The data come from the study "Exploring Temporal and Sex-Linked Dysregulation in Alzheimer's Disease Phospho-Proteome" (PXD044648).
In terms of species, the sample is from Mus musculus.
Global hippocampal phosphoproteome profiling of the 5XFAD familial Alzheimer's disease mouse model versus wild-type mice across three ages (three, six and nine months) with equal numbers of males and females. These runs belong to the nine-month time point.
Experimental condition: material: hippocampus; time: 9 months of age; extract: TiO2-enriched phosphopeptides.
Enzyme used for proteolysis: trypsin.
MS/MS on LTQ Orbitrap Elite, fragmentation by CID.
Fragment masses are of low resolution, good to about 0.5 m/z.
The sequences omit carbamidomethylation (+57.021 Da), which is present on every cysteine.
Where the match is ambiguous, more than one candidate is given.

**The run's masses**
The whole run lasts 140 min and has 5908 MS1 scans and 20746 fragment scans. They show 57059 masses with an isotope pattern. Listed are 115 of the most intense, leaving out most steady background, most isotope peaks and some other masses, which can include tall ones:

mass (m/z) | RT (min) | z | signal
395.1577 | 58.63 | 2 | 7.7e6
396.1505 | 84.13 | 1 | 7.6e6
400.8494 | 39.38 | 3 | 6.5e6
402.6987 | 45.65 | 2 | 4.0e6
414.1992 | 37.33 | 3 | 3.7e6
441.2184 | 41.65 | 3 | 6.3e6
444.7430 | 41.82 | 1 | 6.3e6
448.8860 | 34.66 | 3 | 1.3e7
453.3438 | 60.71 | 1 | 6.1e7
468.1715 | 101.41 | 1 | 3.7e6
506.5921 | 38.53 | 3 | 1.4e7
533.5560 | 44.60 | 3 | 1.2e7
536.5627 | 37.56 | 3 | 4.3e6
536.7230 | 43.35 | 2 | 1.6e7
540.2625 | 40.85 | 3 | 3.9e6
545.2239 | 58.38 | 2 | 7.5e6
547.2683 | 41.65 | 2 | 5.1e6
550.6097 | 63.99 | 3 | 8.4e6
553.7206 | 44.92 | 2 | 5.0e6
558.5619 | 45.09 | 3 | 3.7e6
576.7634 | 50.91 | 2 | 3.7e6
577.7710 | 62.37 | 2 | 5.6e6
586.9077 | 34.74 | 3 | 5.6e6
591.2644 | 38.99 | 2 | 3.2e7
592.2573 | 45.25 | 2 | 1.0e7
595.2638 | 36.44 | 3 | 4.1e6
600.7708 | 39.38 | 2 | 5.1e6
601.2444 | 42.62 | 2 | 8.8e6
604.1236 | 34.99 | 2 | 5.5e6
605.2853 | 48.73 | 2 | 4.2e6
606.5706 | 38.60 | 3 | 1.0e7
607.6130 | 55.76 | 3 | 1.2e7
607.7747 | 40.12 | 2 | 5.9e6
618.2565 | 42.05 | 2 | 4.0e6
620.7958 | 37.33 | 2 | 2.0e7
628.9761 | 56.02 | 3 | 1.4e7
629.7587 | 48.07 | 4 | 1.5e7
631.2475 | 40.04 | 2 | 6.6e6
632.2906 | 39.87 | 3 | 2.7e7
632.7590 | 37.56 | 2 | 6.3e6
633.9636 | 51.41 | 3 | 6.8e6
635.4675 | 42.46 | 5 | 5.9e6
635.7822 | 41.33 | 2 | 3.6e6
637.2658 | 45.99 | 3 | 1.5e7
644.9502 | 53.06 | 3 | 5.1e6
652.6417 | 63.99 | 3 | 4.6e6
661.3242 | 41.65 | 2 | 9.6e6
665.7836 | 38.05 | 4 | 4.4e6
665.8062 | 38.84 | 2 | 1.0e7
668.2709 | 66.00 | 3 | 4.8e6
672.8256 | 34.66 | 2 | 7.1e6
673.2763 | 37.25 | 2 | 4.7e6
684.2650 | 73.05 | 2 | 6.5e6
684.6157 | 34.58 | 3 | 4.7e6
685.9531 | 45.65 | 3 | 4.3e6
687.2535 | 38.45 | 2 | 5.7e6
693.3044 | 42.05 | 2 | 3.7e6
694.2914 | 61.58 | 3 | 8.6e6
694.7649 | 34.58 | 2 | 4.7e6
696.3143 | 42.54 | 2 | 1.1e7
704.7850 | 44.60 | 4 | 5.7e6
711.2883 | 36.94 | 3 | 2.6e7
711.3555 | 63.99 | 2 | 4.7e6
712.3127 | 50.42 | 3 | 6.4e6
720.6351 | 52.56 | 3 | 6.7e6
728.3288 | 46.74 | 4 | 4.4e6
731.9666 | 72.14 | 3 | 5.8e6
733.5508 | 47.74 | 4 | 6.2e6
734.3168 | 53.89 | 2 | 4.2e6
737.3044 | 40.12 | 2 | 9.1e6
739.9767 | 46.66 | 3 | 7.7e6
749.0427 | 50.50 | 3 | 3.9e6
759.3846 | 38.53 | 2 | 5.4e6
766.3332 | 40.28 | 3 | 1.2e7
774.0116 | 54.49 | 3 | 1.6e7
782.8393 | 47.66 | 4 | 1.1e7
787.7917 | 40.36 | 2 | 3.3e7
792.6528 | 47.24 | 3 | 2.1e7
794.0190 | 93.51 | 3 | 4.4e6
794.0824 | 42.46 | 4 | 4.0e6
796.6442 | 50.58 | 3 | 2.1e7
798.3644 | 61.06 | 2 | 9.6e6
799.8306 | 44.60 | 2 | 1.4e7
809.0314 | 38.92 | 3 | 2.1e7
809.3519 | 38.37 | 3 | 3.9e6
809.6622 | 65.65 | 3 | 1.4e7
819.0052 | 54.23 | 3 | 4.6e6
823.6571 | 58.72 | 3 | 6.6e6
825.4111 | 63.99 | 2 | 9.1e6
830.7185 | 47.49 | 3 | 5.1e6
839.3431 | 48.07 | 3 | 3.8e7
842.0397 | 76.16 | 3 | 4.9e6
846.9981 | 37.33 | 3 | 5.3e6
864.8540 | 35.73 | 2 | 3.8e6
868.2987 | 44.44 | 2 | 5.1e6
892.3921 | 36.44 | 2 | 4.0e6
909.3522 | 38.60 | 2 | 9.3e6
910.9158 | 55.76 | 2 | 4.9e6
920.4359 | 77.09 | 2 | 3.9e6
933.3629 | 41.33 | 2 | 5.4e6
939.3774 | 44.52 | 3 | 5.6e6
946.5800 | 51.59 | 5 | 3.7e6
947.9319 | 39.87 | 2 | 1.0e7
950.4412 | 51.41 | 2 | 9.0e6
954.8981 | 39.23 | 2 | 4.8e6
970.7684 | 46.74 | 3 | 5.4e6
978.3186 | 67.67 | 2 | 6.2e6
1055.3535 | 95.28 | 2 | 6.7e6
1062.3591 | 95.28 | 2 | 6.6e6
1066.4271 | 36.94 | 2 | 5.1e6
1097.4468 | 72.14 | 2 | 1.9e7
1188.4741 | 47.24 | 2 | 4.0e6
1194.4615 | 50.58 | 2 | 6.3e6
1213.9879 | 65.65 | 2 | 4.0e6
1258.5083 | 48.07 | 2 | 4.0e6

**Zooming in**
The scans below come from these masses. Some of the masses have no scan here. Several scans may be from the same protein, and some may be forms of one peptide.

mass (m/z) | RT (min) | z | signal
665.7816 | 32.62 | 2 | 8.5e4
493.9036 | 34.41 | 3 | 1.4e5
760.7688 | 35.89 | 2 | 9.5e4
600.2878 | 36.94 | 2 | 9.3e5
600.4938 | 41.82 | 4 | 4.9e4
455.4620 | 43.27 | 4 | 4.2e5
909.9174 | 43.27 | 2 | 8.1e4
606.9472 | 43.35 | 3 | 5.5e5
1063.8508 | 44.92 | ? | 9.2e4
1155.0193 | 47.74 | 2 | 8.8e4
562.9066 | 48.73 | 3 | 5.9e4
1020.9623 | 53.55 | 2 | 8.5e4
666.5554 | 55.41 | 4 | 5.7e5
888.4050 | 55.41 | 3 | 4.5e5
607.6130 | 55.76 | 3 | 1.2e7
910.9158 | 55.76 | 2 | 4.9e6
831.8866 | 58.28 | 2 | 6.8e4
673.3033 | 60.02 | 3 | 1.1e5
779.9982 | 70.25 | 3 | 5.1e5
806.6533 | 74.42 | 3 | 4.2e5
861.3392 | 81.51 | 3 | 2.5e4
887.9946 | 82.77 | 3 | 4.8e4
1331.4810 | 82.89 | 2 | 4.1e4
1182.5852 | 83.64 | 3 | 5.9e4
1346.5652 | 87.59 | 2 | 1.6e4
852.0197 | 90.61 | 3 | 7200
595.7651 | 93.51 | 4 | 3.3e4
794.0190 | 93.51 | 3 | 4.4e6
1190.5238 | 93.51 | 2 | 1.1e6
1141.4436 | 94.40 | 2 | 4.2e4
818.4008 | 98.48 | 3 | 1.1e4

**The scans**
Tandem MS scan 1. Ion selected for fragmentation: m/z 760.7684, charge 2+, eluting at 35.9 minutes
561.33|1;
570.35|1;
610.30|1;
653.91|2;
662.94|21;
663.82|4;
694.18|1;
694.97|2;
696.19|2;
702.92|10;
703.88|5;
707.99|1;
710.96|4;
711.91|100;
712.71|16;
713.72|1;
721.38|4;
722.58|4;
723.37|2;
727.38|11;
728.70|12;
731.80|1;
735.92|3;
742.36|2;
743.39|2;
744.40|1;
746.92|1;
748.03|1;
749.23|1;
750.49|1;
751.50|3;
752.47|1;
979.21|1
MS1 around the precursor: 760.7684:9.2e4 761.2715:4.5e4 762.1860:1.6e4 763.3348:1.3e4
Leading candidate: [Gln->pyro-Glu]-QGDEES[Phospho]ENS[Phospho]VKR
Assignment confidence: 60%
Could also be: another sequence or form [40%]
Annotation: 711.91: parent-H3PO4(2+)

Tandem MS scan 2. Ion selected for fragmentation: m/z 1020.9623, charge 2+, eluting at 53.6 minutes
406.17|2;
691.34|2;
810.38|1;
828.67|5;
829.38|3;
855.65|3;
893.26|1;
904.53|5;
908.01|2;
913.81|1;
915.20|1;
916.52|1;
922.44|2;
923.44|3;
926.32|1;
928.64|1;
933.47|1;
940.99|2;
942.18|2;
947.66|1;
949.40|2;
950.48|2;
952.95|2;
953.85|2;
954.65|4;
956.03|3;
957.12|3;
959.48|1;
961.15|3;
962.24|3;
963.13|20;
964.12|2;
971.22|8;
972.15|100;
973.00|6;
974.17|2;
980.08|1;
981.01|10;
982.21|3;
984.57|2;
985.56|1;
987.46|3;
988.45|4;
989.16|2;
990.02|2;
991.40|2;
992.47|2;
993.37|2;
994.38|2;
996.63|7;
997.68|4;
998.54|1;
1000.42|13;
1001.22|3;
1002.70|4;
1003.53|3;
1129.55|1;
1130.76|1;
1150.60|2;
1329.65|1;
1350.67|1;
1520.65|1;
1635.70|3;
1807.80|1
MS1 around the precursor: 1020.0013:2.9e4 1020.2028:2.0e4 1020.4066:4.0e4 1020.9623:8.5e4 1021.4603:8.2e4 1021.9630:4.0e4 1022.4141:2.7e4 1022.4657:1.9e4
Leading candidate: SAKS[Phospho]EESLTSLHAVDGDSK
Assignment confidence: 60%
Could also be: S[Phospho]AKSEESLTSLHAVDGDSK [15%]; SAKSEESLTS[Phospho]LHAVDGDSK [10%]; SAKSEES[Phospho]LTSLHAVDGDSK [10%]
These differ only in where the modification sits.
Annotation (best match): 406.17: y4 | 1635.70: b15 | 904.53: b17(2+) | 923.44: y9-H2O | 1002.70: b10-H3PO4 | 855.65: b17-H3PO4(2+) | 972.15: parent-H3PO4(2+) | 1003.53: b10-H3PO4 13C

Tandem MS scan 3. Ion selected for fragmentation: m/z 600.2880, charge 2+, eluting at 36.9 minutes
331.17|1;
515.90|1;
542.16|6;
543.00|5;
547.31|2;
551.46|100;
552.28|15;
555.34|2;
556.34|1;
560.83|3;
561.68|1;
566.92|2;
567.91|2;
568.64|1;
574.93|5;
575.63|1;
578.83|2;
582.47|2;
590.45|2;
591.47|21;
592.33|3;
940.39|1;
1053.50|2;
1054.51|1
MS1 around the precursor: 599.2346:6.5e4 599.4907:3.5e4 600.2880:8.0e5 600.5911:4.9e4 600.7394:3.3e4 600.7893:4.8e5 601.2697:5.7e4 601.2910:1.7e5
Leading candidate: VRTES[Phospho]SEALK
Assignment confidence: 60%
Could also be: VRT[Phospho]ESSEALK [25%]; VRTESS[Phospho]EALK [5%]
These differ only in where the modification sits.
Annotation (best match): 547.31: y5 | 940.39: b8 | 1053.50: b9 | 555.34: b5-H3PO4 | 551.46: parent-H3PO4(2+) | 591.47: parent-H2O(2+) | 1054.51: b9 13C

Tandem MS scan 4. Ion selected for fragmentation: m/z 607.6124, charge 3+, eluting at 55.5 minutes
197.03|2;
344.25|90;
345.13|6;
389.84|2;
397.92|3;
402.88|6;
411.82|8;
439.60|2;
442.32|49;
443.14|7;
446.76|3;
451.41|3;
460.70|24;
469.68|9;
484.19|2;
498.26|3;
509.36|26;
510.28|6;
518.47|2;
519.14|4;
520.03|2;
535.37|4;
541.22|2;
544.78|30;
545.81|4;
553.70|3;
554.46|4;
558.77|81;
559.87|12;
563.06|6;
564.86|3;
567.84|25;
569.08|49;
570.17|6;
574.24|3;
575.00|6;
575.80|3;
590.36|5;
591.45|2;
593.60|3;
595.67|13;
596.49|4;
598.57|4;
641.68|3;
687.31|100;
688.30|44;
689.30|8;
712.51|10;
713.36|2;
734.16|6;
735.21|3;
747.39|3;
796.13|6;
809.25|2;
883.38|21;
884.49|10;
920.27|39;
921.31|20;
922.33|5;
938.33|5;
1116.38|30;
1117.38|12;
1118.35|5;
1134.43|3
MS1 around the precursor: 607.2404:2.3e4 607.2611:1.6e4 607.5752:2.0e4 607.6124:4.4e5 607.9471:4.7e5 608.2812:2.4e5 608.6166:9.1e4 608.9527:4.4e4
Leading candidate: ETS[Phospho]PTRGEPVPAWEGK
Assignment confidence: 90%
Could also be: ET[Phospho]SPTRGEPVPAWEGK [5%]
These differ only in where the modification sits.
Annotation (best match): 590.36: y5 | 687.31: y6 | 344.25: y6(2+) | 883.38: y8 | 442.32: y8(2+) | 535.37: y10(2+) | 712.51: y13(2+) | 796.13: y14(2+) | 938.33: b8 | 1134.43: b10 | 567.84: b10(2+) | 920.27: b8-H2O | 460.70: b8-H2O(2+) | 509.36: b9-H2O(2+) | 1116.38: b10-H2O | 469.68: b8(2+) or b9-H3PO4(2+) | 558.77: b10-H2O(2+) or y15-H2O(3+) | 591.45: y5 13C | 688.30: y6 13C | 884.49: y8 13C | 921.31: b8-H2O 13C | 1117.38: b10-H2O 13C

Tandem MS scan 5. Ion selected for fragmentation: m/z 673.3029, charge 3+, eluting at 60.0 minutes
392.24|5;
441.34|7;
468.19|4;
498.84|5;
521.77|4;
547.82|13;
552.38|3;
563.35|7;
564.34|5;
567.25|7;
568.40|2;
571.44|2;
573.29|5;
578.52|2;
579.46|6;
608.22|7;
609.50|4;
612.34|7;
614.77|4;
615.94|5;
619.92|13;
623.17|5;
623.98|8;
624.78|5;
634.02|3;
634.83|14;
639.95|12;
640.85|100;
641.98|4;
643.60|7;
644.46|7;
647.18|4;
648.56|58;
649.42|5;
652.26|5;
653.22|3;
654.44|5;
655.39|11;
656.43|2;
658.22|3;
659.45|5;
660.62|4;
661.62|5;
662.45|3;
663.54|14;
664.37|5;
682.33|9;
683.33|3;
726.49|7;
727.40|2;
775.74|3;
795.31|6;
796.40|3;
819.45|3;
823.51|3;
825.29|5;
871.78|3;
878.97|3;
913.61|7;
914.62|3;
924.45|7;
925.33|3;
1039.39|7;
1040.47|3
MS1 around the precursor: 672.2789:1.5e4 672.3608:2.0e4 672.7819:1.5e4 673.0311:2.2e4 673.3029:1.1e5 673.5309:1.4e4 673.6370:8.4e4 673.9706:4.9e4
Leading candidate: FKKS[Phospho]QS[Phospho]IDEIDVGTYK
Assignment confidence: 99%
Annotation: 468.19: y4 | 567.25: y5 | 682.33: y6 | 924.45: y8 | 1039.39: y9 | 871.78: y14(2+) | 547.82: b8(2+) | 498.84: b8-H3PO4(2+) | 563.35: b9-H3PO4(2+) | 619.92: b10-H3PO4(2+) | 640.85: parent-H3PO4(3+) | 568.40: y5 13C | 683.33: y6 13C | 925.33: y8 13C | 1040.47: y9 13C

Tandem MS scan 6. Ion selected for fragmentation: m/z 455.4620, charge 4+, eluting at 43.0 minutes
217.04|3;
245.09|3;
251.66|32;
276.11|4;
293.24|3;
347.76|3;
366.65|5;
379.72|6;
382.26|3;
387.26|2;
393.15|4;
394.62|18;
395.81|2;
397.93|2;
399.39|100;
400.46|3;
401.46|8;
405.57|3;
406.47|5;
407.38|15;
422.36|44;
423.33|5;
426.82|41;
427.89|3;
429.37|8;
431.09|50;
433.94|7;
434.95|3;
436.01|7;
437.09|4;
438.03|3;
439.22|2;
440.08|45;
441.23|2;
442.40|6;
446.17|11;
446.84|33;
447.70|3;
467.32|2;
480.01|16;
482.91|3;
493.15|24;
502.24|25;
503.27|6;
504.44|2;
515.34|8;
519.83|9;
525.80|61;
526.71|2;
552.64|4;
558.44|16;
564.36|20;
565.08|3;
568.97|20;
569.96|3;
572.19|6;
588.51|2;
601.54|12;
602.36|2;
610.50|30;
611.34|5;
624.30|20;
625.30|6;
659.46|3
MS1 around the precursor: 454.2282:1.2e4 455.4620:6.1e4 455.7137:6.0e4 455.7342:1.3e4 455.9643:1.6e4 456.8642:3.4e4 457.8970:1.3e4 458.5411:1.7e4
Leading candidate: DEHLELRDKT[Phospho]PEEK
Assignment confidence: 99%
Annotation: 276.11: y2 | 502.24: y4 | 251.66: y4(2+) | 399.39: y9(3+) | 480.01: y11(3+) | 245.09: b2 | 382.26: b3 | 624.30: b5 | 440.08: b10(3+) | 558.44: b13(3+) | 610.50: b10-H3PO4(2+) | 407.38: b10-H3PO4(3+) | 493.15: y8-H3PO4(2+) or y12-H3PO4(3+) | 525.80: y12(3+) or b13-H3PO4(3+) | 568.97: b9(2+) or y13(3+) | 431.09: parent-H3PO4(4+) | 503.27: y4 13C | 625.30: b5 13C

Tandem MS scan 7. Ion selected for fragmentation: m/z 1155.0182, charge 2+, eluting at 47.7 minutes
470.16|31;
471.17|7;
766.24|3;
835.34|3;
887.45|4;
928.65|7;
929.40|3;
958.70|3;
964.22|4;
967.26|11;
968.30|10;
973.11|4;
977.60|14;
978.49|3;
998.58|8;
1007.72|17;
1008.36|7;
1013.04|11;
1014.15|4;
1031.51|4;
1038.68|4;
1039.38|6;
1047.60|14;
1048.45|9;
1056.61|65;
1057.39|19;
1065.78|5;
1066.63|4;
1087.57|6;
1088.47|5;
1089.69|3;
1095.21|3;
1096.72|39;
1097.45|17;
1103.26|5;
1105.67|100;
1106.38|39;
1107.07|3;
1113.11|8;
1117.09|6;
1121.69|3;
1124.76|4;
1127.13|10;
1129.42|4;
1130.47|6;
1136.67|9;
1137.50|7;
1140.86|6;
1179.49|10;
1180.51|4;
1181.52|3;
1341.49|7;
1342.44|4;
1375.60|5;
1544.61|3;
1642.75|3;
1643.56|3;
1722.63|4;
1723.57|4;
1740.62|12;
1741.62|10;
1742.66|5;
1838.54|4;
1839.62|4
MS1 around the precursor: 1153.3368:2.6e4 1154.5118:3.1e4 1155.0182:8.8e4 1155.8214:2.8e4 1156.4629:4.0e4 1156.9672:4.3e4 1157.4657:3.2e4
Leading candidate: VPSAPGQES[Phospho]PVPDTKST[Phospho]PPTR via the M+1 peak
Assignment confidence: 60%
Could also be: VPSAPGQES[Phospho]PVPDTKS[Phospho]TPPTR via the M+1 peak [25%]; VPSAPGQES[Phospho]PVPDT[Phospho]KSTPPTR via the M+1 peak [15%]
These differ only in where the modification sits.
Annotation (best match): 470.16: y4 | 967.26: y8 | 1179.49: y10 | 1375.60: y12 | 977.60: y17(2+) | 1013.04: y18(2+) | 1056.61: y19(2+) | 766.24: b8 | 1129.42: b11 | 1341.49: b13 | 1047.60: y19-H2O(2+) | 835.34: b9-H3PO4 | 1031.51: b11-H3PO4 | 1740.62: b17-H3PO4 | 1007.72: y19-H3PO4(2+) or b19-H2O(2+) | 1105.67: parent-H3PO4(2+) | 471.17: y4 13C | 1342.44: b13 13C | 1741.62: b17-H3PO4 13C

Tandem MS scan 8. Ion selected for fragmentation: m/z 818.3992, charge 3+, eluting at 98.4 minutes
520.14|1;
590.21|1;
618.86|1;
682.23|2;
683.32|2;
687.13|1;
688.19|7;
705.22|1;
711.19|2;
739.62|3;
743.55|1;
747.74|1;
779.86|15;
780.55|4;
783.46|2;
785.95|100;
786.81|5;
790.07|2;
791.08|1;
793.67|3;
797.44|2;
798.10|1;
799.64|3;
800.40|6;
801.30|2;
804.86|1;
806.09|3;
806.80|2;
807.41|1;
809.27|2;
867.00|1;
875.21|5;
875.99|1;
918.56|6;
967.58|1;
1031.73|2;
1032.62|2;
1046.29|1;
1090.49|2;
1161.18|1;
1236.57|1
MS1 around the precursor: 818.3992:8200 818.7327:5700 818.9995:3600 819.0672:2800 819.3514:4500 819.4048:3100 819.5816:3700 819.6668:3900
Leading candidate: [Gln->pyro-Glu]-QLS[Phospho]PESLGTLQFGELSLGKEEK
Assignment confidence: 90%
Annotation: 1032.62: y9 | 739.62: y13(2+) | 918.56: y17(2+) | 875.21: b8 | 809.27: y15-H2O(2+) | 785.95: parent-H3PO4(3+)

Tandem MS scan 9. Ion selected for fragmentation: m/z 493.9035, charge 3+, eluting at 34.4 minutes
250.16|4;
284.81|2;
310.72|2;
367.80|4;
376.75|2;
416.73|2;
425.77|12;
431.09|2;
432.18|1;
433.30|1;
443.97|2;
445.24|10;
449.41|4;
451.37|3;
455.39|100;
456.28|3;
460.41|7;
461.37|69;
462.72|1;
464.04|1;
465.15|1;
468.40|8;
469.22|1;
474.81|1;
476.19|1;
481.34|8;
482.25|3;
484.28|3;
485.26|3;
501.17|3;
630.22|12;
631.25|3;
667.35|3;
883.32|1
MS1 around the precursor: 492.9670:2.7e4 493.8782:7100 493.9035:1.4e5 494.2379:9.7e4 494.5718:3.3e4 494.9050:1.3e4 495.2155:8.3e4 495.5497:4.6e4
Leading candidate: not identified

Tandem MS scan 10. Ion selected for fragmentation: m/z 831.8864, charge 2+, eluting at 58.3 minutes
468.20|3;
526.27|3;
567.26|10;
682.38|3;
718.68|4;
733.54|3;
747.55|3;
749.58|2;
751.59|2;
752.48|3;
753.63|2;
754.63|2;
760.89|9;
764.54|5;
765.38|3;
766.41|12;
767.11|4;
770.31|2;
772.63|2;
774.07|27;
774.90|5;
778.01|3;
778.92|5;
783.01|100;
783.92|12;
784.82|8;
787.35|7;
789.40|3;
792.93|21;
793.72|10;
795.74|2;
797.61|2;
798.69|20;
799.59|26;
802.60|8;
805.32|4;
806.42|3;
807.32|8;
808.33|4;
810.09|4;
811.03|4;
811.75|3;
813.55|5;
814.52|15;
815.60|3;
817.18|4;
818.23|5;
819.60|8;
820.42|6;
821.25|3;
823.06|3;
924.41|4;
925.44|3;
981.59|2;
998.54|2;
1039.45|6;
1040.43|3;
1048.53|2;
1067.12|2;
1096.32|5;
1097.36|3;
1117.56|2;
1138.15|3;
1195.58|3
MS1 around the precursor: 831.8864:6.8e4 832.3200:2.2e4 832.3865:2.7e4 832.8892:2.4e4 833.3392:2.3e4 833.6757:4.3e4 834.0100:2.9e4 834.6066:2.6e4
Compared with scan 5, this peptide measures about 355.13 Da lighter. The peaks in common include that scan's y4, y5, y6, y8 and y9.
Leading candidate: KSQS[Phospho]IDEIDVGTYK
Assignment confidence: 55%
Could also be: KS[Phospho]QSIDEIDVGTYK [40%]
These differ only in where the modification sits.
Annotation (best match): 468.20: y4 | 567.26: y5 | 682.38: y6 | 924.41: y8 | 1039.45: y9 | 1096.32: b9 | 1195.58: b10 | 526.27: b5-H3PO4 | 770.31: b7-H3PO4 | 998.54: b9-H3PO4 | 783.01: parent-H3PO4(2+) | 1040.43: y9 13C

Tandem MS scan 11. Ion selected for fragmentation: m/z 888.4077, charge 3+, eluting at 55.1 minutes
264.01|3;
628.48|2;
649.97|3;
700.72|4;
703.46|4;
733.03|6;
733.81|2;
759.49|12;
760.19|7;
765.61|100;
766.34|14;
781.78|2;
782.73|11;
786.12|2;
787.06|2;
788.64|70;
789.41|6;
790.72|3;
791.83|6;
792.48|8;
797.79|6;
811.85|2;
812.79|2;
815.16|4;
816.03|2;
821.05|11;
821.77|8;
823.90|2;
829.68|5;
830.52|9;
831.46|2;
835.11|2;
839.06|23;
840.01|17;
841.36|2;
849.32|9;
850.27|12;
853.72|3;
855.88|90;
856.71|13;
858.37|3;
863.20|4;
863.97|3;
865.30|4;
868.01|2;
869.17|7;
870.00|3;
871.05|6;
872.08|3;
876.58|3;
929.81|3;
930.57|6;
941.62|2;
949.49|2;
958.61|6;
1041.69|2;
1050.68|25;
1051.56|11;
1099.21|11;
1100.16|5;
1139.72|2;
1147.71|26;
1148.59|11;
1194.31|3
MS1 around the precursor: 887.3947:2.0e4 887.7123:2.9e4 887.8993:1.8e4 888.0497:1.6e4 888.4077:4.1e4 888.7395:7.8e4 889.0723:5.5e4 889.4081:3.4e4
Leading candidate: MAS[Phospho]PPPSGPPSAAHTPFHQSPVEEK
Assignment confidence: 95%
Annotation: 958.61: y18(2+) | 1050.68: y20(2+) | 1099.21: y21(2+) | 1147.71: y22(2+) | 765.61: y22(3+) | 821.05: y23(3+) | 782.73: b16(2+) | 759.49: y22-H2O(3+) | 855.88: parent-H3PO4(3+)

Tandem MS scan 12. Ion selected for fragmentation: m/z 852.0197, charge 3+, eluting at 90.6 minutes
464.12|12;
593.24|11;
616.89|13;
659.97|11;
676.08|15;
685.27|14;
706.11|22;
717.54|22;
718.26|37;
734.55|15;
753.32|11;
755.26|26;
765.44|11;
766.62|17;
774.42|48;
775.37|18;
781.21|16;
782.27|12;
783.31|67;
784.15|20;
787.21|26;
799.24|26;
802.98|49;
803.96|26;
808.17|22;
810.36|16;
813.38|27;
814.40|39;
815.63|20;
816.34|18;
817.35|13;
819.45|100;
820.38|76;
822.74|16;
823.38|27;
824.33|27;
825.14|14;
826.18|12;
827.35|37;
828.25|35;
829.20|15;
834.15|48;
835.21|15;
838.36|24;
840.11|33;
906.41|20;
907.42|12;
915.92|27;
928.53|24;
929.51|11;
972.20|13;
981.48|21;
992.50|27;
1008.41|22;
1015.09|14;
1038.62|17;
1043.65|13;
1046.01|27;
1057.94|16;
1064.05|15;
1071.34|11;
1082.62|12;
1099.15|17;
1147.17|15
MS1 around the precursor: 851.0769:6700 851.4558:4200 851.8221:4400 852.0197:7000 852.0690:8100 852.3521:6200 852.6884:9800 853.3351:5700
Leading candidate: AS[Phospho]TTRHSS[Phospho]EDSDITSLIEAMDK
Assignment confidence: 15%
Could also be: AS[Phospho]TTRHS[Phospho]SEDSDITSLIEAMDK [15%]; AS[Phospho]TTRHSSEDS[Phospho]DITSLIEAMDK [10%]; ASTTRHS[Phospho]S[Phospho]EDSDITSLIEAMDK [5%]; another sequence or form [55%]
These differ only in where the modification sits.
Annotation (best match): 464.12: y4 | 593.24: y5 | 906.41: y8 | 774.42: b13(2+) | 981.48: b17(2+) | 1046.01: b18(2+) | 1147.17: b20(2+) | 907.42: y8 13C

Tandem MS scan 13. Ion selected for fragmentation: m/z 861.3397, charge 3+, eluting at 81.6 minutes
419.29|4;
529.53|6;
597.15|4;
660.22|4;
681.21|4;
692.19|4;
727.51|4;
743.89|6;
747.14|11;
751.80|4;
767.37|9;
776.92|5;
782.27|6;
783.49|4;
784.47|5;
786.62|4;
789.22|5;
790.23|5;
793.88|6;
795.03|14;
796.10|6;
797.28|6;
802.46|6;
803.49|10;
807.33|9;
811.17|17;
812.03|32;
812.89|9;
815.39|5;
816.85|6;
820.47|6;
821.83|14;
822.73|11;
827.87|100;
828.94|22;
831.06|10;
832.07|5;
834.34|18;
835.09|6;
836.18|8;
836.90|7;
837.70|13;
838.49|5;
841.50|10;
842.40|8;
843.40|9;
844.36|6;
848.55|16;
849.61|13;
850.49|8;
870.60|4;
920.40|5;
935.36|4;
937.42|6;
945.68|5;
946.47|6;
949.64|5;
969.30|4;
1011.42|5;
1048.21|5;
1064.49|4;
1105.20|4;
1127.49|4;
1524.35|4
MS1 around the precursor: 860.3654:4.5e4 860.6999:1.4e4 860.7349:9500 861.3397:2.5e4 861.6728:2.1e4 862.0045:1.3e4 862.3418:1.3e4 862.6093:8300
Leading candidate: GDEDFQSDSDS[Phospho]FNPTLWEEQR
Assignment confidence: 60%
Could also be: GDEDFQSDS[Phospho]DSFNPTLWEEQR [15%]; GDEDFQS[Phospho]DSDSFNPTLWEEQR [15%]
These differ only in where the modification sits.
Annotation (best match): 747.14: y5 | 660.22: y10(2+) | 743.89: y11(2+) | 692.19: b6 | 1524.35: b13 | 811.17: b14(2+) | 1011.42: b17(2+) | 843.40: y6-NH3 | 836.18: y13-H2O(2+) or y13-NH3(2+) | 844.36: y6-NH3 13C

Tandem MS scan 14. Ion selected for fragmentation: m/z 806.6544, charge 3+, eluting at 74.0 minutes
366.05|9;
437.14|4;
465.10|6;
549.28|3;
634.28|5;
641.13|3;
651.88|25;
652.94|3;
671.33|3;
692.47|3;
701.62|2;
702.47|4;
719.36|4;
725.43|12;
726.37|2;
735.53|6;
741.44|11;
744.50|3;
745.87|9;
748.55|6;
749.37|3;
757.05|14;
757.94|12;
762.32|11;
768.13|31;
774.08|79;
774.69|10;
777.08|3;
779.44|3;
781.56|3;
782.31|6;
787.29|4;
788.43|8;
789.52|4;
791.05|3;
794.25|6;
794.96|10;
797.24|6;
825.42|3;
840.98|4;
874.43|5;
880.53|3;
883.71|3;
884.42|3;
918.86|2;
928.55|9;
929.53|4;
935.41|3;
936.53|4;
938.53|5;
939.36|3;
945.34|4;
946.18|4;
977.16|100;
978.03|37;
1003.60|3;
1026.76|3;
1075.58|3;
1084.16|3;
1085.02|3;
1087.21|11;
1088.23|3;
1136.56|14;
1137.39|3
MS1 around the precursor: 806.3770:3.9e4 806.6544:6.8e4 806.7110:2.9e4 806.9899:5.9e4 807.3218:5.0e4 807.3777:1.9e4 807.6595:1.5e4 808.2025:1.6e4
Leading candidate: VAELEEEQS[Phospho]QGS[Phospho]SSYSDWVK
Assignment confidence: 45%
Could also be: VAELEEEQS[Phospho]QGSS[Phospho]SYSDWVK [30%]; VAELEEEQS[Phospho]QGSSS[Phospho]YSDWVK [5%]; another sequence or form [20%]
These differ only in where the modification sits.
Annotation (best match): 634.28: y5 | 797.24: y6 | 884.42: y7 | 745.87: y12(2+) | 874.43: y14(2+) | 1003.60: y16(2+) | 671.33: b6 | 928.55: b8 | 768.13: b13(2+) | 1087.21: b18(2+) | 1136.56: b19(2+) | 549.28: y10-H3PO4(2+) | 825.42: y14-H3PO4(2+) | 1075.58: y18-H3PO4(2+) | 762.32: b14-H3PO4(2+) | 774.08: parent-H3PO4(3+) | 929.53: b8 13C

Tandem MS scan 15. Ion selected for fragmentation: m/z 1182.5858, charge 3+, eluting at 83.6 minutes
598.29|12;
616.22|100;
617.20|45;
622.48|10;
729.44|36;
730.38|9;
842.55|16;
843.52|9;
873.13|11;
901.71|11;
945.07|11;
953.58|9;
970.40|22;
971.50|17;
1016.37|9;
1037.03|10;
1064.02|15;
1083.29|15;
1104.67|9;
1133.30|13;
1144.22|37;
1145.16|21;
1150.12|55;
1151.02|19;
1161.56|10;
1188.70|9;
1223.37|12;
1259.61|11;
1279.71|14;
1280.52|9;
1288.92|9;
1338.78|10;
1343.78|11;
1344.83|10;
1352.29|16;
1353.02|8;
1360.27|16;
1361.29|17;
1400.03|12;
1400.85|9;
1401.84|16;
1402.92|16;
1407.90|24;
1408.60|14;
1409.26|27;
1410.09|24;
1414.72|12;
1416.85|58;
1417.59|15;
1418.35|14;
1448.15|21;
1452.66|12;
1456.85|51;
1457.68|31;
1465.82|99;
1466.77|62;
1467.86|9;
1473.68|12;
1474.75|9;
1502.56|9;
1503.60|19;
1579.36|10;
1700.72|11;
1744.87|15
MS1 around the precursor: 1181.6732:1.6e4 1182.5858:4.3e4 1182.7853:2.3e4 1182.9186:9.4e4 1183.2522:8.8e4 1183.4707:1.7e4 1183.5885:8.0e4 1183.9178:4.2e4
Leading candidate: VPLSRS[Phospho]PQAQDTLGSLAGGQTGCTIQLLPEQDK
Assignment confidence: 70%
Could also be: VPLS[Phospho]RSPQAQDTLGSLAGGQTGCTIQLLPEQDK [20%]; VPLSRSPQAQDTLGS[Phospho]LAGGQTGCTIQLLPEQDK [5%]
These differ only in where the modification sits.
Annotation (best match): 616.22: y5 | 729.44: y6 | 842.55: y7 | 970.40: y8 | 1401.84: y12 | 1502.56: y13 | 1744.87: y16 | 873.13: y16(2+) | 1037.03: y20(2+) | 1144.22: y22(2+) | 1016.37: b9 | 1259.61: b11 | 1473.68: b13 | 901.71: b17(2+) | 1288.92: b25(2+) | 1353.02: b26(2+) | 1409.26: b27(2+) | 1465.82: b28(2+) | 1700.72: b32(2+) | 598.29: y5-H2O | 1448.15: y28-H3PO4(2+) | 1161.56: b11-H3PO4 | 1064.02: b21-H2O(2+) | 1279.71: b25-H2O(2+) | 1360.27: b27-H3PO4(2+) | 1416.85: b28-H3PO4(2+) | 1456.85: b28-H2O(2+) | 1150.12: parent-H3PO4(3+) | 617.20: y5 13C | 730.38: y6 13C | 843.52: y7 13C | 971.50: y8 13C | 1402.92: y12 13C | 1474.75: b13 13C

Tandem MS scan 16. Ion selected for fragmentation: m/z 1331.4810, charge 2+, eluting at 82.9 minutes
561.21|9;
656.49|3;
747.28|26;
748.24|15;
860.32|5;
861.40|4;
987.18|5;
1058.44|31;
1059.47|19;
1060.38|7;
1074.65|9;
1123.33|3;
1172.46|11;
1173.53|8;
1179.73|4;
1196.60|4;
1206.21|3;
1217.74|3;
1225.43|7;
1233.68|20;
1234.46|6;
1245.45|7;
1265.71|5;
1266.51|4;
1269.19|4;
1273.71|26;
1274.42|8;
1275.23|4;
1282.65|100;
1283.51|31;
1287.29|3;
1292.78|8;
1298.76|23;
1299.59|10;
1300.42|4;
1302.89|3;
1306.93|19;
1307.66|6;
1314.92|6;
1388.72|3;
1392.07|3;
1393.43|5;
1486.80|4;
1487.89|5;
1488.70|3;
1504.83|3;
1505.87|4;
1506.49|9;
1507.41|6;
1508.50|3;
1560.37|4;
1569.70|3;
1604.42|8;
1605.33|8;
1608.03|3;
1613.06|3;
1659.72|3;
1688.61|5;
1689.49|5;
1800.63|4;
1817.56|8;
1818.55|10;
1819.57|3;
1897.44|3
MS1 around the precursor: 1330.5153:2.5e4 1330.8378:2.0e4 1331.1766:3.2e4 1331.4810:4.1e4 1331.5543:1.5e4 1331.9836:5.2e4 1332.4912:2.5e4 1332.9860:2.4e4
Leading candidate: GDEDFQS[Phospho]DSDS[Phospho]FNPTLWEEQR
Assignment confidence: 70%
Could also be: GDEDFQSDS[Phospho]DS[Phospho]FNPTLWEEQR [20%]; GDEDFQS[Phospho]DS[Phospho]DSFNPTLWEEQR [5%]
These differ only in where the modification sits.
Annotation (best match): 561.21: y4 | 747.28: y5 | 860.32: y6 | 1058.44: y8 | 1172.46: y9 | 1688.61: y13 | 1123.33: y17(2+) | 1302.89: y20(2+) | 1604.42: b13 | 1388.72: y11-H3PO4 | 1074.65: y17-H3PO4(2+) | 1196.60: y19-H3PO4(2+) | 1506.49: b13-H3PO4 | 1817.56: b16-H3PO4 | 1282.65: parent-H3PO4(2+) | 748.24: y5 13C | 1059.47: y8 13C | 1173.53: y9 13C | 1507.41: b13-H3PO4 13C | 1605.33: b13 13C | 1689.49: y13 13C | 1818.55: b16-H3PO4 13C

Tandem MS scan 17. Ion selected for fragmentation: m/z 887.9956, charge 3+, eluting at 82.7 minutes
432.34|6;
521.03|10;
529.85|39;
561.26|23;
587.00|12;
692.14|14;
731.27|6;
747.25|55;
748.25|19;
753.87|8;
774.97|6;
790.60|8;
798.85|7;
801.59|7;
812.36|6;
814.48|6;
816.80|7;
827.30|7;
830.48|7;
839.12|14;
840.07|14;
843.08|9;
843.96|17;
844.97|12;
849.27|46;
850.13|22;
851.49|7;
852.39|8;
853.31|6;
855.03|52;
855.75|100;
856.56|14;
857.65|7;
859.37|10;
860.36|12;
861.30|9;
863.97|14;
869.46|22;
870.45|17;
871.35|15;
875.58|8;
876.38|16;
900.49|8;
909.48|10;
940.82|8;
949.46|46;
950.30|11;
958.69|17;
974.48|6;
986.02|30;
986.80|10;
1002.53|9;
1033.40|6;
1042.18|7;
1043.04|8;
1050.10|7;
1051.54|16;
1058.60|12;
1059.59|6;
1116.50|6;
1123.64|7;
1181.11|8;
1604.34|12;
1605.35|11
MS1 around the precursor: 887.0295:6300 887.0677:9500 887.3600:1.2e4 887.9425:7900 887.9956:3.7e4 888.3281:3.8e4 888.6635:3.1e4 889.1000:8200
Leading candidate: GDEDFQS[Phospho]DSDS[Phospho]FNPTLWEEQR
Assignment confidence: 60%
Could also be: GDEDFQS[Phospho]DS[Phospho]DSFNPTLWEEQR [30%]
These differ only in where the modification sits.
Annotation (best match): 432.34: y3 | 561.26: y4 | 747.25: y5 | 860.36: y6 | 1058.60: y8 | 529.85: y8(2+) | 587.00: y9(2+) | 986.02: y15(2+) | 1050.10: y16(2+) | 1123.64: y17(2+) | 1181.11: y18(2+) | 692.14: b6 | 1604.34: b13 | 958.69: b16(2+) | 1051.54: b17(2+) | 753.87: b13-H3PO4(2+) | 909.48: b16-H3PO4(2+) | 949.46: b16-H2O(2+) | 1002.53: b17-H3PO4(2+) | 1042.18: b17-H2O(2+) | 855.75: parent-H3PO4(3+) | 748.25: y5 13C | 861.30: y6 13C | 1059.59: y8 13C | 1605.35: b13 13C

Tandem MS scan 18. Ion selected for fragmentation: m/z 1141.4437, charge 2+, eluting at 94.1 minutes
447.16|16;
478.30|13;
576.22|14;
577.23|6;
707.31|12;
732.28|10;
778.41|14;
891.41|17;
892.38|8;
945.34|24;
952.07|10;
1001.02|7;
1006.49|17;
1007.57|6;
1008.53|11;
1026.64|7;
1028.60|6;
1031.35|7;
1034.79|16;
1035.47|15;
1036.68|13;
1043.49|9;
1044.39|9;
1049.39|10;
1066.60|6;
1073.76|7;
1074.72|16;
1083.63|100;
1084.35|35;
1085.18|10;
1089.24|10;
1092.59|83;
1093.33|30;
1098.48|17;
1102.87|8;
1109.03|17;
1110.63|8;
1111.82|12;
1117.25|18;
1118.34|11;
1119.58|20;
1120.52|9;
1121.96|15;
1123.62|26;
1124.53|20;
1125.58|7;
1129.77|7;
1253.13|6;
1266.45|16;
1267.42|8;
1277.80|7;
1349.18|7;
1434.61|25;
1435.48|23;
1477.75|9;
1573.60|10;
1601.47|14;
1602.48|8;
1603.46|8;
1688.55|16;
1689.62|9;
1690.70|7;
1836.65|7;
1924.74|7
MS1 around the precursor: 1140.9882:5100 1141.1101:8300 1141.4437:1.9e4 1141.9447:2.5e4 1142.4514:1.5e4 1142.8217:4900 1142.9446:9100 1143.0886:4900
Leading candidate: S[Phospho]PESLSS[Phospho]PAMEDLAMEWGGK
Assignment confidence: 60%
Could also be: SPESLS[Phospho]S[Phospho]PAMEDLAMEWGGK [15%]; S[Phospho]PESLS[Phospho]SPAMEDLAMEWGGK [10%]; S[Phospho]PES[Phospho]LSSPAMEDLAMEWGGK [5%]
These differ only in where the modification sits.
Annotation (best match): 447.16: y4 | 707.31: y6 | 778.41: y7 | 891.41: y8 | 1006.49: y9 | 1266.45: y11 | 1434.61: y13 | 1601.47: y14 | 945.34: b8 | 1049.39: b10-H3PO4 | 1477.75: b14-H3PO4 | 576.22: y5 or b5-H2O | 1688.55: y15 or b15-H2O | 1092.59: parent-H3PO4(2+) | 892.38: y8 13C | 1007.57: y9 13C | 1267.42: y11 13C | 1435.48: y13 13C | 1602.48: y14 13C

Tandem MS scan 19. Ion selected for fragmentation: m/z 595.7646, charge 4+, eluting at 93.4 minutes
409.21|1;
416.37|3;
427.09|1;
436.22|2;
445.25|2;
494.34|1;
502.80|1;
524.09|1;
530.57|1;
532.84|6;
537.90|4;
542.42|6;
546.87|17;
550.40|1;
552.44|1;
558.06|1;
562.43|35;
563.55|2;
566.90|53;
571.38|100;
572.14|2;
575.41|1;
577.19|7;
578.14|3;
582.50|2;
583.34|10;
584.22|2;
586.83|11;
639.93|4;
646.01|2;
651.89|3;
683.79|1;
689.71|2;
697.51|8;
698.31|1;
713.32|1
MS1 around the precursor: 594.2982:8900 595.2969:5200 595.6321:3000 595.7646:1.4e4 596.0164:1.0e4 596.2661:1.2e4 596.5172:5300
Leading candidate: ELALS[Phospho]S[Phospho]PEDLTQDFEELKR
Assignment confidence: 90%
Annotation: 416.37: y3 | 532.84: y8(2+) | 583.34: y9(2+) | 639.93: y10(2+) | 697.51: y11(2+) | 571.38: parent-H3PO4(4+)

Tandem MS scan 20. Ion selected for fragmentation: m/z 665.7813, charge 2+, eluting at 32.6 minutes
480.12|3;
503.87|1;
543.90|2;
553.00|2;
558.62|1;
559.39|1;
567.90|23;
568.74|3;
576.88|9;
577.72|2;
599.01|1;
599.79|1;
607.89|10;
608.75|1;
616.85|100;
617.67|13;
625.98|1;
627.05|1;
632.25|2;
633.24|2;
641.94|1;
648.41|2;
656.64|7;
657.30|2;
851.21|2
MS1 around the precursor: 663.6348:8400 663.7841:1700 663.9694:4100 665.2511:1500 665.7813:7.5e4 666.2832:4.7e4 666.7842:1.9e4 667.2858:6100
Leading candidate: HRADS[Phospho]KES[Phospho]LK
Assignment confidence: 60%
Could also be: another sequence or form [40%]
Annotation: 851.21: y6 | 480.12: b4 | 543.90: b9-H3PO4(2+) | 616.85: parent-H3PO4(2+) | 656.64: parent-H2O(2+)

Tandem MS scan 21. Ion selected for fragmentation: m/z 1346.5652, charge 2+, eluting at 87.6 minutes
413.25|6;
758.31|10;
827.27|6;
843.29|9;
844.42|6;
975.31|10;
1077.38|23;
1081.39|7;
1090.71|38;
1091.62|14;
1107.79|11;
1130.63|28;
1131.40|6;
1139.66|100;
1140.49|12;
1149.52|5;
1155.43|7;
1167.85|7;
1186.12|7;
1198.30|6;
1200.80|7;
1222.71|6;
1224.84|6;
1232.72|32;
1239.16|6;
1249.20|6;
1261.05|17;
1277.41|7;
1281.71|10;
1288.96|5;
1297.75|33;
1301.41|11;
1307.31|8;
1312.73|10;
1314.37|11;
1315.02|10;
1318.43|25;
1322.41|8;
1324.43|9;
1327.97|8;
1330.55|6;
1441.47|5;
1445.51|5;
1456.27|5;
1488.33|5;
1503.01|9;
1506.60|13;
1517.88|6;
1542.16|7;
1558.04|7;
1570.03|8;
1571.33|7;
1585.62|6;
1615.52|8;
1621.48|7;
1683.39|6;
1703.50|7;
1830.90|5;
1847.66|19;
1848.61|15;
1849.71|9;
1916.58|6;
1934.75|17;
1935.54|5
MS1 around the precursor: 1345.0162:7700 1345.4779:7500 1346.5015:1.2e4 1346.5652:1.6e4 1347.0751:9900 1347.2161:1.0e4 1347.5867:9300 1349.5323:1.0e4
Leading candidate: DLWPM[Oxidation]VSPEDTQSLSFSEES[Phospho]PSK
Assignment confidence: 65%
Could also be: DLWPM[Oxidation]VSPEDTQSLSFSEESPS[Phospho]K [10%]; DLWPM[Oxidation]VSPEDTQSLSFS[Phospho]EESPSK [10%]
These differ only in where the modification sits.
Annotation (best match): 843.29: y7 | 1077.38: y9 | 1277.41: y11 | 1506.60: y13 | 1847.66: y16 | 1934.75: y17 | 1139.66: y20(2+) | 1232.72: y21(2+) | 1288.96: y22(2+) | 758.31: b6 | 1130.63: y20-H2O(2+) | 827.27: b7-H2O | 1090.71: y20-H3PO4(2+) or y19(2+) | 1297.75: parent-H3PO4(2+) | 844.42: y7 13C | 1848.61: y16 13C

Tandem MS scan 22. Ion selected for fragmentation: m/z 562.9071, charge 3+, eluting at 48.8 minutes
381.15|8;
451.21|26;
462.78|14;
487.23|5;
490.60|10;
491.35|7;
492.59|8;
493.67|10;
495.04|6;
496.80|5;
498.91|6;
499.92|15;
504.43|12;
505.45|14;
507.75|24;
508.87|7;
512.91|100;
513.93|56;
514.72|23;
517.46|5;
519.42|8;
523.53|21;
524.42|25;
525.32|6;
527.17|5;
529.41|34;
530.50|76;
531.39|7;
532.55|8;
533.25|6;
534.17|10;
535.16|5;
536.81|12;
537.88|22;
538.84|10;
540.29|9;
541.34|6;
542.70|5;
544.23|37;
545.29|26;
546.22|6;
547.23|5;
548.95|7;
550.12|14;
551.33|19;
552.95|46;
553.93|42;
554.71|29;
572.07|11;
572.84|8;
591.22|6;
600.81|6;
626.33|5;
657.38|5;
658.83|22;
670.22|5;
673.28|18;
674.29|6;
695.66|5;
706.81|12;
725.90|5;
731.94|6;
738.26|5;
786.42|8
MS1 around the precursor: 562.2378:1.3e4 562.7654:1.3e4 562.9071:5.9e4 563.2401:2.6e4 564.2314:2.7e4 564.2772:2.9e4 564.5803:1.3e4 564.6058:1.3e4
Leading candidate: SHCHS[Phospho]PDIEGLQAR
Assignment confidence: 85%
Could also be: S[Phospho]HCHSPDIEGLQAR [15%]
These differ only in where the modification sits.
Annotation (best match): 487.23: y4 | 544.23: y5 | 673.28: y6 | 786.42: y7 | 499.92: y9(2+) | 507.75: b8(2+) | 591.22: b5-H3PO4 | 451.21: b7(2+) or y8(2+) | 530.50: parent-H3PO4(3+) | 674.29: y6 13C

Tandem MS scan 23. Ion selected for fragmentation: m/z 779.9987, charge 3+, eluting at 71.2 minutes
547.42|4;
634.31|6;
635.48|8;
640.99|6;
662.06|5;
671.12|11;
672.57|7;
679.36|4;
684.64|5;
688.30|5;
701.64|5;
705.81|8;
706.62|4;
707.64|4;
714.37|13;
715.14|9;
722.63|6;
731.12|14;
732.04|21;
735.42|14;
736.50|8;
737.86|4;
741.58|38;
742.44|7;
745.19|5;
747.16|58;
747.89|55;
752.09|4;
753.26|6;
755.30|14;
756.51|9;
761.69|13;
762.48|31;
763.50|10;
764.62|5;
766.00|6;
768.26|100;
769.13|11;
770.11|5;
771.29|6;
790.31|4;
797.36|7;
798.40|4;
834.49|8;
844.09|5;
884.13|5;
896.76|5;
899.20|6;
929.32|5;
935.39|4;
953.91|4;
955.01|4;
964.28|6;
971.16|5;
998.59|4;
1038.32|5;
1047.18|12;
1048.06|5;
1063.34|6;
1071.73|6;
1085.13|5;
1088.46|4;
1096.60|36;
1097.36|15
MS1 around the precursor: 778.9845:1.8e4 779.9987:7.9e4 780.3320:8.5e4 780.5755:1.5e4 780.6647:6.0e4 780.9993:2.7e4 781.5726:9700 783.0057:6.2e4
Leading candidate: VAELEEEQSQGS[Phospho]SSYSDWVK
Assignment confidence: 30%
Could also be: VAELEEEQS[Phospho]QGSSSYSDWVK [25%]; VAELEEEQSQGSSS[Phospho]YSDWVK [15%]; VAELEEEQSQGSS[Phospho]SYSDWVK [15%]; another sequence or form [15%]
These differ only in where the modification sits.
Annotation (best match): 547.42: y4 | 634.31: y5 | 797.36: y6 | 834.49: y14(2+) | 671.12: b6 | 1047.18: b18(2+) | 1096.60: b19(2+) | 762.48: b14-H2O(2+) | 747.16: parent-H3PO4(3+) | 798.40: y6 13C

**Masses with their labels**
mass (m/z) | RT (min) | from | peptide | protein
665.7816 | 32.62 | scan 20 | HRADS[Phospho]KES[Phospho]LK (uncertain) | Map1a, if the peptide is right
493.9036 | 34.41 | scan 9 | unlabelled | -
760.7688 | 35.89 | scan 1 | [Gln->pyro-Glu]-QGDEES[Phospho]ENS[Phospho]VKR (uncertain) | Adcy9, if the peptide is right
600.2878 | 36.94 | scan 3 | VRTES[Phospho]SEALK (site uncertain) | Map1a
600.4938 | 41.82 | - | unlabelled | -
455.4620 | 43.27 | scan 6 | DEHLELRDKT[Phospho]PEEK | Map1a
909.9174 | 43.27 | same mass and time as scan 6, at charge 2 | DEHLELRDKT[Phospho]PEEK | Map1a
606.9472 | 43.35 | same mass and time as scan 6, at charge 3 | DEHLELRDKT[Phospho]PEEK | Map1a
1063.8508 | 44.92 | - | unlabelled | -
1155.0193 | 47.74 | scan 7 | VPSAPGQES[Phospho]PVPDTKST[Phospho]PPTR via the M+1 peak (site uncertain) | Map1a
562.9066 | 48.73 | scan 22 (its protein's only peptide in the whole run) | SHCHS[Phospho]PDIEGLQAR (site uncertain) | Flywch1 (rests on one peptide)
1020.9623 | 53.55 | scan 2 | SAKS[Phospho]EESLTSLHAVDGDSK (site uncertain) | Arhgap32
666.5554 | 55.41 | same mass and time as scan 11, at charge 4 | MAS[Phospho]PPPSGPPSAAHTPFHQSPVEEK | Map1a
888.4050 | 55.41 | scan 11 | MAS[Phospho]PPPSGPPSAAHTPFHQSPVEEK | Map1a
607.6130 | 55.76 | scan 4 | ETS[Phospho]PTRGEPVPAWEGK (site uncertain) | Map1a
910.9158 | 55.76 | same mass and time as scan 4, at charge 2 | ETS[Phospho]PTRGEPVPAWEGK (site uncertain) | Map1a
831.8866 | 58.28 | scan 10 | KSQS[Phospho]IDEIDVGTYK (site uncertain) | Lrrc7
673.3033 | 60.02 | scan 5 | FKKS[Phospho]QS[Phospho]IDEIDVGTYK | Lrrc7
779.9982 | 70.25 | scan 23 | VAELEEEQSQGS[Phospho]SSYSDWVK (site uncertain) | Map1a
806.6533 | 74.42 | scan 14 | VAELEEEQS[Phospho]QGS[Phospho]SSYSDWVK (only a guess) | Map1a, if the peptide is right
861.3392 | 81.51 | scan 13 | GDEDFQSDSDS[Phospho]FNPTLWEEQR (site uncertain) | Lrrc7
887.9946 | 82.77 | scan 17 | GDEDFQS[Phospho]DSDS[Phospho]FNPTLWEEQR (site uncertain) | Lrrc7
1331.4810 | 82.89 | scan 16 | GDEDFQS[Phospho]DSDS[Phospho]FNPTLWEEQR (site uncertain) | Lrrc7
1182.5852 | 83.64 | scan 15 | VPLSRS[Phospho]PQAQDTLGSLAGGQTGCTIQLLPEQDK (site uncertain) | Map1a
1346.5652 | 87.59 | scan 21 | DLWPM[Oxidation]VSPEDTQSLSFSEES[Phospho]PSK (site uncertain) | Map1a
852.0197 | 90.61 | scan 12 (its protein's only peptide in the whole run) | AS[Phospho]TTRHSS[Phospho]EDSDITSLIEAMDK (only a guess) | Tmem131, if the peptide is right (rests on one peptide)
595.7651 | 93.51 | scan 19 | ELALS[Phospho]S[Phospho]PEDLTQDFEELKR | Map1a
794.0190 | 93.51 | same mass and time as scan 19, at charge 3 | ELALS[Phospho]S[Phospho]PEDLTQDFEELKR | Map1a
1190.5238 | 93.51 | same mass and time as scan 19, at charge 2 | ELALS[Phospho]S[Phospho]PEDLTQDFEELKR | Map1a
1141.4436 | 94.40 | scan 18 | S[Phospho]PESLSS[Phospho]PAMEDLAMEWGGK (site uncertain) | Map1a
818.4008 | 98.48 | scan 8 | [Gln->pyro-Glu]-QLS[Phospho]PESLGTLQFGELSLGKEEK | Map1a

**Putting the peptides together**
- Scans 3, 4, 6, 7, 8, 11, 15, 18, 19, 21 and 23: 11 peptides of Microtubule-associated protein 1A (Map1a, Q9QYR6). These scans cover residues 106-125, 380-389, 522-540, 989-1013, 1057-1089, 1171-1193, 1203-1224, 1310-1329, 1463-1476, 1632-1647 and 1781-1801 of its 2776 residues. Scans 14 and 20 may belong here too.
- Scans 5, 10, 13, 16 and 17: 3 peptides of Leucine-rich repeat-containing protein 7 (Lrrc7, Q80TE7). These scans cover residues 433-453 and 944-959 of its 1490 residues.